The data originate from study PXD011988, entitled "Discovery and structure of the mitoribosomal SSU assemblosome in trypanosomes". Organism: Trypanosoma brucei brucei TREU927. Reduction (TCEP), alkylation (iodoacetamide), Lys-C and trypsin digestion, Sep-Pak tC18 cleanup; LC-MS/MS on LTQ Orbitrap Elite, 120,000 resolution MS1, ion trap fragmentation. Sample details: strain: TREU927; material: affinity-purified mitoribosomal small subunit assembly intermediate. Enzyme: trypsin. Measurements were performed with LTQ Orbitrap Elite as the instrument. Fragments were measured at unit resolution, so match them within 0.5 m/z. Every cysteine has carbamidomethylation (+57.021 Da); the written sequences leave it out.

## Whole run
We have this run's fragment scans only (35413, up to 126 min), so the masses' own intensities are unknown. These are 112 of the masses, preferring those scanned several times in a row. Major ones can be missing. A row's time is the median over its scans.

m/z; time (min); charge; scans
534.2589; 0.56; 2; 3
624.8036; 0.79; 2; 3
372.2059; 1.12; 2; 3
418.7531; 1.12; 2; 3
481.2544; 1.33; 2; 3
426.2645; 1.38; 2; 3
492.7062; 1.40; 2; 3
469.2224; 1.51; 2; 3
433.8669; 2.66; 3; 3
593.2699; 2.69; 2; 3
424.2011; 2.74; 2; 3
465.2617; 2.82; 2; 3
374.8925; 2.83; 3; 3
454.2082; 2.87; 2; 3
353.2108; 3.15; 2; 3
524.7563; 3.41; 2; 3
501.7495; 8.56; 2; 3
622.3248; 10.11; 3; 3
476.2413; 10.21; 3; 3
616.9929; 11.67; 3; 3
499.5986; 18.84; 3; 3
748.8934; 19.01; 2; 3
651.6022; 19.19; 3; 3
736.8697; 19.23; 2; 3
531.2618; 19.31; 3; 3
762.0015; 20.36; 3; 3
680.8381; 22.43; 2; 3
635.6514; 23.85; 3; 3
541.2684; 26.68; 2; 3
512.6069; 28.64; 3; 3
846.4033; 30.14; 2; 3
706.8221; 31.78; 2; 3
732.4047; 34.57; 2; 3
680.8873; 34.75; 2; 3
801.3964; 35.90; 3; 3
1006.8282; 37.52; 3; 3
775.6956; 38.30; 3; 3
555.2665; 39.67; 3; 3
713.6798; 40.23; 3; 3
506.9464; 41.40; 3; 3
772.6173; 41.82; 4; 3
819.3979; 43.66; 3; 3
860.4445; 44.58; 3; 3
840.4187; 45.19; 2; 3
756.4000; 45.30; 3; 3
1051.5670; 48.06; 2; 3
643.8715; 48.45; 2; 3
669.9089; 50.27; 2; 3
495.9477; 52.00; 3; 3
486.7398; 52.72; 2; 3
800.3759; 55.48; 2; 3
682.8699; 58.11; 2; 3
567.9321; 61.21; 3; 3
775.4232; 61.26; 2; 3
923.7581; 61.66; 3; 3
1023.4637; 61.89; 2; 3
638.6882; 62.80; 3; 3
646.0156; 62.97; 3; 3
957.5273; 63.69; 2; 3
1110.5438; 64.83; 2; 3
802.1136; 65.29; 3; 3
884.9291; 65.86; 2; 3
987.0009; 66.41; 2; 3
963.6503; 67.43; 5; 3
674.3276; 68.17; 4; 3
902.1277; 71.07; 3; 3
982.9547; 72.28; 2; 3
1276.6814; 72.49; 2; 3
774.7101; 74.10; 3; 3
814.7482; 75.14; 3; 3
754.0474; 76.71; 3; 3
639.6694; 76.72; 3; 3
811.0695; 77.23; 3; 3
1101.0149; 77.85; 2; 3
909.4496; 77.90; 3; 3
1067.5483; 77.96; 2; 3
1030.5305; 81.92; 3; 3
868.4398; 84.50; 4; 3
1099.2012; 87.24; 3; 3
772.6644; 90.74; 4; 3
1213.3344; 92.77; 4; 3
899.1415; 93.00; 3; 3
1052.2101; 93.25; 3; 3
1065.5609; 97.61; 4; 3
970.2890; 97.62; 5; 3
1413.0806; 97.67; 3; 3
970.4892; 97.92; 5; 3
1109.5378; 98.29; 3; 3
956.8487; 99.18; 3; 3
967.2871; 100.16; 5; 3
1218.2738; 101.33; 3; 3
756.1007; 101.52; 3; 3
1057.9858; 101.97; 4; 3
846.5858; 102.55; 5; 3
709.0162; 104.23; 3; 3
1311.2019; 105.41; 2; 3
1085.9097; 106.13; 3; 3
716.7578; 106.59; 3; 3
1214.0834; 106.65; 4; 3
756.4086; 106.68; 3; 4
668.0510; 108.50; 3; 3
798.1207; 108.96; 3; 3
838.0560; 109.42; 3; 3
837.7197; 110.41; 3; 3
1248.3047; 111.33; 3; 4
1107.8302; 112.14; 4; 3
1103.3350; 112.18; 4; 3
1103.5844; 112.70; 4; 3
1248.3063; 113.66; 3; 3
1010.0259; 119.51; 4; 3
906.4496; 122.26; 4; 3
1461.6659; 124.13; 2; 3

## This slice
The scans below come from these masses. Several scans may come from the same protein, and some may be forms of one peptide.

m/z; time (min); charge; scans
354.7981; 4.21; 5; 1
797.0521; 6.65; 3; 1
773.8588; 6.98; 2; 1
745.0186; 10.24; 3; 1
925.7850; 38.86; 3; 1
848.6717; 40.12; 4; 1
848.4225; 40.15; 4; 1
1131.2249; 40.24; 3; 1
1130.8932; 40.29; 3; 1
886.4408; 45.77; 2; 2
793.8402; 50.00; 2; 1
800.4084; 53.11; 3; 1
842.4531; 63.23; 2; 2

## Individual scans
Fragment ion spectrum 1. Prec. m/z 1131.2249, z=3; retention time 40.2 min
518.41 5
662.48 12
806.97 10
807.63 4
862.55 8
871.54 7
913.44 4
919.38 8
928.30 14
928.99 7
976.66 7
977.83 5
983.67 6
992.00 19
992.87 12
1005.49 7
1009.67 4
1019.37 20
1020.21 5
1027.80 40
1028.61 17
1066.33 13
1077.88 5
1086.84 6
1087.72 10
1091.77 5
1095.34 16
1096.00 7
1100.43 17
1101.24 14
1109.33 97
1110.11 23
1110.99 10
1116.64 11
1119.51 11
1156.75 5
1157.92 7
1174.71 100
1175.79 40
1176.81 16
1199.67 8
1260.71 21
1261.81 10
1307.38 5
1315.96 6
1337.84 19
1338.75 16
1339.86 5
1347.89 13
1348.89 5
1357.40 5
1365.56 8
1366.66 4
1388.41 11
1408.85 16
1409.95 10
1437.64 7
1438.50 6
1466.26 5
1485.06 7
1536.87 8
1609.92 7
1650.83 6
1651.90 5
Candidate: LQMSRPTVFAESHQQNQAYPTGGTVGSPFVR selected as M+1
ID confidence: very weak
Alternatives: LQMSRPTVFAESHQQ[Deamidated]NQAYPTGGTVGSPFVR (very weak); LQMSRPTVFAESHQQN[Deamidated]QAYPTGGTVGSPFVR (very weak); LQMSRPTVFAESHQ[Deamidated]QNQAYPTGGTVGSPFVR (very weak)
Protein: Uncharacterized protein (Tb05.1P6.850, Q57ZP1)
Fragment ions for the first candidate: 518.41 is y4 | 662.48 is y6 | 806.97 is b14++ | 862.55 is y8 | 928.30 is b16++ | 976.66 is y10 | 977.83 is y10 isotope | 992.00 is b17++ | 1027.80 is b18++ | 1066.33 is y20++ | 1109.33 is b19++ | 1156.75 is y12-H2O | 1174.71 is y12 | 1175.79 is y12 isotope | 1260.71 is b11 | 1261.81 is b11 isotope | 1315.96 is b24++ | 1337.84 is y13 | 1338.75 is y13 isotope | 1347.89 is b12 | 1348.89 is b12 isotope | 1365.56 is b25++ | 1388.41 is y26++ | 1408.85 is y14 | 1409.95 is y14 isotope | 1466.26 is y27++ | 1536.87 is y15 | 1650.83 is y16 | 1651.90 is y16 isotope

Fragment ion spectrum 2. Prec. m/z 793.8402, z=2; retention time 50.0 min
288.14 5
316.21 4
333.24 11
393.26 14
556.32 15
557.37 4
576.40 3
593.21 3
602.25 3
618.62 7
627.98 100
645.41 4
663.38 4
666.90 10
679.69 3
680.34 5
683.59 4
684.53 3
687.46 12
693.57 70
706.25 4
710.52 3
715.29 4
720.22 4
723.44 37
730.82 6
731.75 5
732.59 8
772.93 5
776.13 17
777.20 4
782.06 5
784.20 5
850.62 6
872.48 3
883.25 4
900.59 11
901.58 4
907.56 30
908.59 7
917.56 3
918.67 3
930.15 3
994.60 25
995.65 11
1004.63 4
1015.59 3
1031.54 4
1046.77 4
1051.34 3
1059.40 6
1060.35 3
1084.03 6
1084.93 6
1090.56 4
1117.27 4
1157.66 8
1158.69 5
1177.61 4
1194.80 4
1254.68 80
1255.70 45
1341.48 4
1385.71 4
Candidate: SNMPYSGYMYFAR
ID confidence: very strong
Protein: Uncharacterized protein (Tb05.1P6.850, Q57ZP1)
Fragment ions: 316.21 is b3-NH3 | 333.24 is b3 | 393.26 is y3 | 556.32 is y4 | 557.37 is y4 isotope | 576.40 is b5-NH3 | 627.98 is y10++ | 663.38 is b6-NH3 | 680.34 is b6 | 687.46 is y5 | 693.57 is y11++ | 850.62 is y6 | 872.48 is a8 | 900.59 is b8 | 901.58 is b8 isotope | 907.56 is y7 | 908.59 is y7 isotope | 994.60 is y8 | 995.65 is y8 isotope | 1031.54 is b9 | 1157.66 is y9 | 1158.69 is y9 isotope | 1177.61 is b10-NH3 | 1254.68 is y10 | 1255.70 is y10 isotope | 1385.71 is y11

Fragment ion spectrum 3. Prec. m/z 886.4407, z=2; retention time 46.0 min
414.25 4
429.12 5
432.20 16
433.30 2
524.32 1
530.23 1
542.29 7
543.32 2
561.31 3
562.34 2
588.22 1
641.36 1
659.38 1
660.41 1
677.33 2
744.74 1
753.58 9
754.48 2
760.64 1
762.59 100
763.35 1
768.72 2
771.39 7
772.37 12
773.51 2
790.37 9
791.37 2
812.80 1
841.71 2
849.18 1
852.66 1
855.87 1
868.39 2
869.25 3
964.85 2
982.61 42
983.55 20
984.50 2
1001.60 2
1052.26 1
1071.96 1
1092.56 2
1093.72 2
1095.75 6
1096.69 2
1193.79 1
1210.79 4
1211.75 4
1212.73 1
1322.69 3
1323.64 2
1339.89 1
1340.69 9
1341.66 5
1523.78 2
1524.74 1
Candidate: FTPSEDIPNPLEPTSK
ID confidence: very strong
Protein: Uncharacterized protein (Tb05.1P6.850, Q57ZP1)
Fragment ions: 414.25 is y4-H2O | 432.20 is y4 | 561.31 is y5 | 753.58 is y14-H2O++ or y7-H2O | 762.59 is y14++ | 771.39 is y7 | 772.37 is b7-H2O | 773.51 is b7-H2O isotope | 790.37 is b7 | 791.37 is b7 isotope | 869.25 is b8-H2O | 982.61 is y9 | 1001.60 is b9 | 1095.75 is y10 | 1096.69 is y10 isotope | 1210.79 is y11 | 1211.75 is b11 | 1212.73 is b11 isotope | 1340.69 is b12 | 1341.66 is b12 isotope | 1523.78 is y14 | 1524.74 is y14 isotope

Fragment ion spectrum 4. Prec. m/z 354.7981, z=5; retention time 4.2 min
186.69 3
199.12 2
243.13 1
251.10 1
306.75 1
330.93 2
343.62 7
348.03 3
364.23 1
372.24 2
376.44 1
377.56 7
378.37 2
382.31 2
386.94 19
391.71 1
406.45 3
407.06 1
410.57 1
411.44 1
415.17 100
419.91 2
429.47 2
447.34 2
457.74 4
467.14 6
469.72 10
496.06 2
Candidate: NRSGTKAPETKPMKPK
ID confidence: moderate
Protein: Uncharacterized protein (Tb05.45E22.450, Q57Z34), if the peptide is right
Fragment ions: 186.69 is y3++ | 372.24 is y3 | 415.17 is b4

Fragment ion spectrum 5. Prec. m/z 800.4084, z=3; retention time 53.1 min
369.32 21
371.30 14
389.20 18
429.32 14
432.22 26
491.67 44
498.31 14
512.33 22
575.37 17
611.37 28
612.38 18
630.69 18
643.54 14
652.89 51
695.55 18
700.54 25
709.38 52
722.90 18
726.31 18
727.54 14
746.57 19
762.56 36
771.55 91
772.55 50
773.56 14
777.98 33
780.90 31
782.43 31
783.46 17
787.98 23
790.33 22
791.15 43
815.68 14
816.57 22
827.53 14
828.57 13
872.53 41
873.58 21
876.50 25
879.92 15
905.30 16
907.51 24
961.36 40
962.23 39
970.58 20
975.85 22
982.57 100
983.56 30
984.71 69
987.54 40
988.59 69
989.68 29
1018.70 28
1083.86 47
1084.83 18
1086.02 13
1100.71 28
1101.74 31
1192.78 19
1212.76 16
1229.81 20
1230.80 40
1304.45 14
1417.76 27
Relative to scan 3, this peptide measures about 627.34 Da heavier. Shared peaks include scan 3's y4, y7, y9 and y14++. Shifted by that mass: that scan's b7 to 1417.76 (b13 here).
Candidate: SGLVDRFTPSEDIPNPLEPTSK
ID confidence: strong
Protein: Uncharacterized protein (Tb05.1P6.850, Q57ZP1)
Fragment ions: 432.22 is y4 | 491.67 is y9++ | 611.37 is b6-NH3 | 652.89 is b12++ | 700.54 is b13-H2O++ | 709.38 is b13++ | 762.56 is y14++ | 771.55 is y7 | 772.55 is y7 isotope | 876.50 is b8 | 982.57 is y9 | 983.56 is y9 isotope | 984.71 is b18++ | 1083.86 is b20++ | 1304.45 is b12 | 1417.76 is b13

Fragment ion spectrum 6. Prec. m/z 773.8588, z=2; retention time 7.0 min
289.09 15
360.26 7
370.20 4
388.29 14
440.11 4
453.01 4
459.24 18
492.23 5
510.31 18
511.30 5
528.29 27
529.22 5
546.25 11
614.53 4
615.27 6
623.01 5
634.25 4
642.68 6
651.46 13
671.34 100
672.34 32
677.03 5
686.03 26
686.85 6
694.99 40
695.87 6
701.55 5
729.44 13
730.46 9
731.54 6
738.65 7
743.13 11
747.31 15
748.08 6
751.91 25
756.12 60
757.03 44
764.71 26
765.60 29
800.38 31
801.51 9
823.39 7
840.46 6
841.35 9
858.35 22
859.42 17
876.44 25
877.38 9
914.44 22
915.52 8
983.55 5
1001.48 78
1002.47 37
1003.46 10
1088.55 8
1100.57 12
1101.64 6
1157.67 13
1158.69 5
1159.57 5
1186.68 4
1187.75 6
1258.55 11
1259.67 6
Candidate: ASSGSGVSNEPDAVNR
ID confidence: very strong
Protein: Uncharacterized protein (Tb05.1P6.850, Q57ZP1)
Fragment ions: 289.09 is y2 | 370.20 is y3-H2O | 388.29 is y3 | 459.24 is y4 | 492.23 is y9-H2O++ | 528.29 is b7-H2O | 546.25 is b7 | 615.27 is b8-H2O | 623.01 is y12++ | 651.46 is y13++ | 671.34 is y6 | 672.34 is y6 isotope | 686.03 is y14-H2O++ | 694.99 is y14++ | 729.44 is y15-H2O++ or b9-H2O | 747.31 is b9 | 764.71 is parent-H2O++ | 800.38 is y7 | 801.51 is y7 isotope | 858.35 is b10-H2O | 876.44 is b10 | 877.38 is b10 isotope | 914.44 is y8 | 915.52 is y8 isotope | 983.55 is y9-H2O | 1001.48 is y9 | 1002.47 is y9 isotope | 1088.55 is b12 | 1100.57 is y10 | 1101.64 is y10 isotope | 1157.67 is y11 | 1158.69 is y11 isotope | 1258.55 is b14 | 1259.67 is b14 isotope

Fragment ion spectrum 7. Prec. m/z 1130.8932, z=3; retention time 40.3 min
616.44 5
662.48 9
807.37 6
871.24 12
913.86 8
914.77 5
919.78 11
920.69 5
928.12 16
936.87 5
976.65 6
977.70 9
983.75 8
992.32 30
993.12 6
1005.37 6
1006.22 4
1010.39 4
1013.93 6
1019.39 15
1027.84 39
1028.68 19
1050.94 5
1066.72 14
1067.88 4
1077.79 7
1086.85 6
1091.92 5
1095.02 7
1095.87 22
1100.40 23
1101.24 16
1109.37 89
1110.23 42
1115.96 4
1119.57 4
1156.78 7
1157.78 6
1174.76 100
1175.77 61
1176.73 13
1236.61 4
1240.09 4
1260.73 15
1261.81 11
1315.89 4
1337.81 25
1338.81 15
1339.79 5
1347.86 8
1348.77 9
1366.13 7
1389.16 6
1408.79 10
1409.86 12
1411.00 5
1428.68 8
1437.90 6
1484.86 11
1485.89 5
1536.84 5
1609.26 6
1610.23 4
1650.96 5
Candidate: LQMSRPTVFAESHQQNQAYPTGGTVGSPFVR
ID confidence: very strong
Protein: Uncharacterized protein (Tb05.1P6.850, Q57ZP1)
Fragment ions: 616.44 is b5 | 662.48 is y6 | 871.24 is b15++ | 928.12 is b16++ | 976.65 is y10 | 992.32 is b17++ | 1027.84 is b18++ | 1077.79 is y11 | 1100.40 is b19-H2O++ | 1109.37 is b19++ | 1156.78 is y12-H2O | 1174.76 is y12 | 1175.77 is y12 isotope | 1236.61 is b22++ | 1260.73 is b11 | 1261.81 is b11 isotope | 1315.89 is b24++ | 1337.81 is y13 | 1338.81 is y13 isotope | 1347.86 is b12 | 1408.79 is y14 | 1484.86 is b13 | 1536.84 is y15 | 1650.96 is y16

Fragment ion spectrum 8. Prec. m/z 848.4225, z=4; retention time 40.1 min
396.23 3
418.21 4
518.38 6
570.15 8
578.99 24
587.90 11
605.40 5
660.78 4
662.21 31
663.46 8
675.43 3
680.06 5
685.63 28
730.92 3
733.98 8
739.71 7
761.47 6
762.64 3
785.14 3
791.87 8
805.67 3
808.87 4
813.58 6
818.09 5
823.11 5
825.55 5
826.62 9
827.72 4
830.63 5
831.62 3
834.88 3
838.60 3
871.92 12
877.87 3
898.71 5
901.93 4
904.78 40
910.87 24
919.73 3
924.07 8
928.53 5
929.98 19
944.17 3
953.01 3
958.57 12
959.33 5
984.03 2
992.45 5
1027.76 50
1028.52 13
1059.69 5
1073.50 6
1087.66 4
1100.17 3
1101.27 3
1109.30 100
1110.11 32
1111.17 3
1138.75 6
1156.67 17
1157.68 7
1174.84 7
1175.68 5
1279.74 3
The same neutral mass as scan 7, in a different charge state and at about the same time. The peaks in common include scan 7's b18++, b19++, y6 and y12.
Candidate: LQMSRPTVFAESHQQNQAYPTGGTVGSPFVR
ID confidence: strong
Protein: Uncharacterized protein (Tb05.1P6.850, Q57ZP1)
Fragment ions: 518.38 is y4 | 587.90 is y12++ | 605.40 is y5 | 662.21 is y6 | 685.63 is b18+++ | 761.47 is y7 | 762.64 is y7 isotope | 910.87 is b25+++ | 958.57 is y10-H2O or b27+++ | 1027.76 is b18++ | 1059.69 is y11-H2O | 1109.30 is b19++ | 1156.67 is y12-H2O | 1157.68 is y12-H2O isotope | 1174.84 is y12 | 1175.68 is y12 isotope

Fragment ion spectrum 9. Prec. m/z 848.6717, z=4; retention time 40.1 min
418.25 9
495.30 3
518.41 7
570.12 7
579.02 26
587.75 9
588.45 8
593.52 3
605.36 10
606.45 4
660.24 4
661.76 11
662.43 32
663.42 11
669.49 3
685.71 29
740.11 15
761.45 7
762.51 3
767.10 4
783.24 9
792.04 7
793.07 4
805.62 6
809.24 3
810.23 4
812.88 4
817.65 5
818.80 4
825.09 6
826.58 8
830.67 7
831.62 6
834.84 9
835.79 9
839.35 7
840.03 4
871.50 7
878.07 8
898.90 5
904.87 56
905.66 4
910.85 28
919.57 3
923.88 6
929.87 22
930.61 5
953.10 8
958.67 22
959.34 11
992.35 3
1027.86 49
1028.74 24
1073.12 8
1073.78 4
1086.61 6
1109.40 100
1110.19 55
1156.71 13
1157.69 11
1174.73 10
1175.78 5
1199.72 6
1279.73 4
Candidate: LQMSRPTVFAESHQQNQAYPTGGTVGSPFVR selected as M+1
ID confidence: very weak
Alternatives: LQ[Deamidated]MSRPTVFAESHQQNQAYPTGGTVGSPFVR (very weak); LQMSRPTVFAESHQ[Deamidated]QNQAYPTGGTVGSPFVR (very weak); LQMSRPTVFAESHQQ[Deamidated]NQAYPTGGTVGSPFVR (very weak)
Protein: Uncharacterized protein (Tb05.1P6.850, Q57ZP1), if the peptide is right
Fragment ions for the first candidate: 518.41 is y4 | 605.36 is y5 | 606.45 is y5 isotope | 661.76 is b17+++ | 662.43 is y6 | 663.42 is y6 isotope | 685.71 is b18+++ | 740.11 is b19+++ | 761.45 is y7 | 762.51 is y7 isotope | 910.85 is b25+++ | 919.57 is y9 | 929.87 is b26+++ | 958.67 is b27+++ or y10-H2O | 1027.86 is b18++ | 1109.40 is b19++ | 1156.71 is y12-H2O | 1174.73 is y12 | 1175.78 is y12 isotope

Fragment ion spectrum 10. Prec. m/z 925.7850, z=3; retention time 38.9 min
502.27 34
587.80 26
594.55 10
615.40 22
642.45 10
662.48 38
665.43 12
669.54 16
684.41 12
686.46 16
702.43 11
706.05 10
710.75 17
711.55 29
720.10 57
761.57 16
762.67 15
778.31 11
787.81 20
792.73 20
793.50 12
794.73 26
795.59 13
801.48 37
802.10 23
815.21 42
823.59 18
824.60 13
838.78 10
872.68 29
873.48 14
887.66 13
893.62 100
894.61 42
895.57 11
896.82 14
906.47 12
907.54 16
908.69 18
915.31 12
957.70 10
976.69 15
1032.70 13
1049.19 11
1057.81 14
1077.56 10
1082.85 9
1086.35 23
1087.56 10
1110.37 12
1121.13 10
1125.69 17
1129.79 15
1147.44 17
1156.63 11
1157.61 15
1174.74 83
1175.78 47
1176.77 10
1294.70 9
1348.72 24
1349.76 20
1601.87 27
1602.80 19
Against scan 7, this peptide measures about 615.32 Da lighter. Recurring here: that scan's y6, y10 and y12. Moved by the same mass, divided by the ion's charge: scan 7's b17++ to 684.41 (b12++ here), b18++ to 720.10 (b13++ here), b19++ to 801.48 (b14++ here).
Candidate: PTVFAESHQQNQAYPTGGTVGSPFVR
ID confidence: strong
Protein: Uncharacterized protein (Tb05.1P6.850, Q57ZP1)
Fragment ions: 662.48 is y6 | 669.54 is y13++ | 684.41 is b12++ | 720.10 is b13++ | 761.57 is y7 | 801.48 is b14++ | 893.62 is y25+++ | 957.70 is b18++ | 976.69 is y10 | 1086.35 is b21++ | 1125.69 is b10 | 1129.79 is b22++ | 1156.63 is y12-H2O | 1174.74 is y12 | 1175.78 is y12 isotope | 1601.87 is b14 | 1602.80 is b14 isotope

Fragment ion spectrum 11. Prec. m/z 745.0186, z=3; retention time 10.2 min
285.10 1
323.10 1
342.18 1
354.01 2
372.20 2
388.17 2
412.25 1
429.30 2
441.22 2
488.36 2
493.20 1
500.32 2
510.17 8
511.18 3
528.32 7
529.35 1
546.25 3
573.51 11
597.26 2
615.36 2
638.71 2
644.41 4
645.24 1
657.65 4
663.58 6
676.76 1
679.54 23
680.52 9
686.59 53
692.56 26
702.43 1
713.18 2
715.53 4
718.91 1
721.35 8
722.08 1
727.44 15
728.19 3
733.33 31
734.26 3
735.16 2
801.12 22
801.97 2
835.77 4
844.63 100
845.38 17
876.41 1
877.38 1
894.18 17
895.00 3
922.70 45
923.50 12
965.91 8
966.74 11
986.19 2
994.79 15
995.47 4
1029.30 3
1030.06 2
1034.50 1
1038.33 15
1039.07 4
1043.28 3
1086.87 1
Compared with scan 6, the neutral mass is about 686.33 Da heavier. Shared peaks include scan 6's b7. Moved by the same mass, divided by the ion's charge: scan 6's y12++ to 965.91 (y18++ here), y13++ to 994.79 (y19++ here), y14++ to 1038.33 (y20++ here).
Candidate: ASSGSGVSNEPDAVNRQESVSR
ID confidence: very strong
Protein: Uncharacterized protein (Tb05.1P6.850, Q57ZP1)
Fragment ions: 372.20 is b5-H2O | 546.25 is b7 | 573.51 is y10++ | 644.41 is y18+++ | 663.58 is y19+++ | 679.54 is y12++ | 686.59 is b15++ or y20-H2O+++ | 692.56 is y20+++ | 801.12 is y14++ | 844.63 is y15++ | 894.18 is y16++ | 922.70 is y17++ | 965.91 is y18++ | 994.79 is y19++ | 1038.33 is y20++

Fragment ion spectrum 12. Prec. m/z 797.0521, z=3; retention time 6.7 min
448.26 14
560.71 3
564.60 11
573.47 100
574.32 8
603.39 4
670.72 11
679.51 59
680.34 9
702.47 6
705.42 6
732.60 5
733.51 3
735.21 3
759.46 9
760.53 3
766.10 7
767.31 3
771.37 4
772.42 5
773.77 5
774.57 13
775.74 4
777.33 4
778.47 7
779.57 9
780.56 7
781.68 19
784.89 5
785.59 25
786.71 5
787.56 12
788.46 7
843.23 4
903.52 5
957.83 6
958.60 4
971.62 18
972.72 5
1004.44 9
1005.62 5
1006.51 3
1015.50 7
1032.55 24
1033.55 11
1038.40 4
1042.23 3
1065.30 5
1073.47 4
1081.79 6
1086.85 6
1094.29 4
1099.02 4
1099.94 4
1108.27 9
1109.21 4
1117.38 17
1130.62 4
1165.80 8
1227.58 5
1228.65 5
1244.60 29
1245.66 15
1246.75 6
Compared with scan 11, the neutral mass is about 156.10 Da heavier. Recurring here: that scan's y10++ and y12++. Shifted by that mass: that scan's b7 to 702.47 (b8 here).
Candidate: RASSGSGVSNEPDAVNRQESVSR
ID confidence: very strong
Protein: Uncharacterized protein (Tb05.1P6.850, Q57ZP1)
Fragment ions: 448.26 is y4 | 573.47 is y10++ | 603.39 is b7 | 679.51 is y12++ | 702.47 is b8 | 705.42 is y6 | 771.37 is b9-H2O | 772.42 is b9-NH3 | 903.52 is b10 | 971.62 is b19++ | 1032.55 is b11 | 1033.55 is b11 isotope | 1081.79 is y21++ | 1108.27 is b22++ or y22-H2O++ | 1117.38 is y22++ | 1244.60 is b13 | 1245.66 is b13 isotope

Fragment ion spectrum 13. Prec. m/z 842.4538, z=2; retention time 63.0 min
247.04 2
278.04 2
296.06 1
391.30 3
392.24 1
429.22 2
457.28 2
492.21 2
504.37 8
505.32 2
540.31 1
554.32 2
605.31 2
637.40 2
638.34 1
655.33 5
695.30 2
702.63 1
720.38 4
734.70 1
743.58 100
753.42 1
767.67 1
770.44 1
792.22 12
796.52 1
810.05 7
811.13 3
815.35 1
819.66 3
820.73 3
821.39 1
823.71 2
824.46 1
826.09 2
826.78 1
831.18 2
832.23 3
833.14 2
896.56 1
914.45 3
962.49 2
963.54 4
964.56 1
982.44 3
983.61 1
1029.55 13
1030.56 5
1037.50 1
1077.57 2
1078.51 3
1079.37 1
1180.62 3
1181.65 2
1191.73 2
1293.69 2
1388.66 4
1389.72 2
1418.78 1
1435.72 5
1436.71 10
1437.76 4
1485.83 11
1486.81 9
Candidate: TPPPYVPLEADLPFK
ID confidence: very strong
Protein: Uncharacterized protein (Tb05.1P6.850, Q57ZP1)
Fragment ions: 391.30 is y3 | 504.37 is y4 | 505.32 is y4 isotope | 637.40 is b6-H2O | 638.34 is b6-H2O isotope | 655.33 is b6 | 743.58 is y13++ | 792.22 is y14++ | 914.45 is y8-H2O | 1029.55 is y9 | 1030.56 is y9 isotope | 1180.62 is b11 | 1181.65 is b11 isotope | 1293.69 is b12 | 1388.66 is y12 | 1389.72 is y12 isotope | 1485.83 is y13 | 1486.81 is y13 isotope

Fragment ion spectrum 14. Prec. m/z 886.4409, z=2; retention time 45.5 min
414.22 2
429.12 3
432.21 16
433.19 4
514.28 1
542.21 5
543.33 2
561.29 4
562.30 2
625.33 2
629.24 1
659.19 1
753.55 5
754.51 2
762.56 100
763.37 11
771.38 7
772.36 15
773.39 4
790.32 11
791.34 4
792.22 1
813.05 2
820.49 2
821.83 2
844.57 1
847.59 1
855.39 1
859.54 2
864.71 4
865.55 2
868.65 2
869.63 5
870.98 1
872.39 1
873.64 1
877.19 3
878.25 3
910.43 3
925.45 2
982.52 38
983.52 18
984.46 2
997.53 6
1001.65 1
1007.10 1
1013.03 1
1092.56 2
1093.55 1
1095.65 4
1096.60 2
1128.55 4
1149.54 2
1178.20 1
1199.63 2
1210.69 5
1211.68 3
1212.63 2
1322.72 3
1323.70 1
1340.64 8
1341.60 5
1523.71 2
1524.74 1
The same precursor as scan 3 and at about the same time. The peaks in common include that scan's b12, y4, y5, y7, y9, y10, y11 and y14++.
Candidate: FTPSEDIPNPLEPTSK
ID confidence: very strong
Protein: Uncharacterized protein (Tb05.1P6.850, Q57ZP1)
Fragment ions: 432.21 is y4 | 433.19 is b4 | 561.29 is y5 | 762.56 is y14++ | 771.38 is y7 | 772.36 is b7-H2O | 773.39 is b7-H2O isotope | 790.32 is b7 | 791.34 is b7 isotope | 982.52 is y9 | 983.52 is y9 isotope | 1095.65 is y10 | 1096.60 is y10 isotope | 1210.69 is y11 | 1340.64 is b12 | 1341.60 is b12 isotope

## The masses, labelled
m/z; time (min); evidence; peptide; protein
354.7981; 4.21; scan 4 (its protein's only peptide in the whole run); NRSGTKAPETKPMKPK (uncertain); Tb05.45E22.450, if the peptide is right (rests on one peptide)
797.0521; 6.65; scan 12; RASSGSGVSNEPDAVNRQESVSR; Tb05.1P6.850
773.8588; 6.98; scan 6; ASSGSGVSNEPDAVNR; Tb05.1P6.850
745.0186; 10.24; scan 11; ASSGSGVSNEPDAVNRQESVSR; Tb05.1P6.850
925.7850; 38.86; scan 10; PTVFAESHQQNQAYPTGGTVGSPFVR; Tb05.1P6.850
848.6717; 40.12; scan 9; LQMSRPTVFAESHQQNQAYPTGGTVGSPFVR selected as M+1 (only a guess); Tb05.1P6.850, if the peptide is right
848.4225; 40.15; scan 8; LQMSRPTVFAESHQQNQAYPTGGTVGSPFVR; Tb05.1P6.850
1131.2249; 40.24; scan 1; LQMSRPTVFAESHQQNQAYPTGGTVGSPFVR selected as M+1 (modification uncertain); Tb05.1P6.850
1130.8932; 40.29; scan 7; LQMSRPTVFAESHQQNQAYPTGGTVGSPFVR; Tb05.1P6.850
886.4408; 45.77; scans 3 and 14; FTPSEDIPNPLEPTSK; Tb05.1P6.850
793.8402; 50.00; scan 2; SNMPYSGYMYFAR; Tb05.1P6.850
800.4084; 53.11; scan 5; SGLVDRFTPSEDIPNPLEPTSK; Tb05.1P6.850
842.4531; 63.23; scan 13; TPPPYVPLEADLPFK; Tb05.1P6.850

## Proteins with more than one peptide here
- Scans 1, 2, 3, 5, 6, 7, 8, 10, 11, 12, 13 and 14: 9 peptides of Uncharacterized protein (Tb05.1P6.850, Q57ZP1). These scans cover residues 454-499, 535-569 and 603-625 of its 629 residues. Scan 9 may belong here too.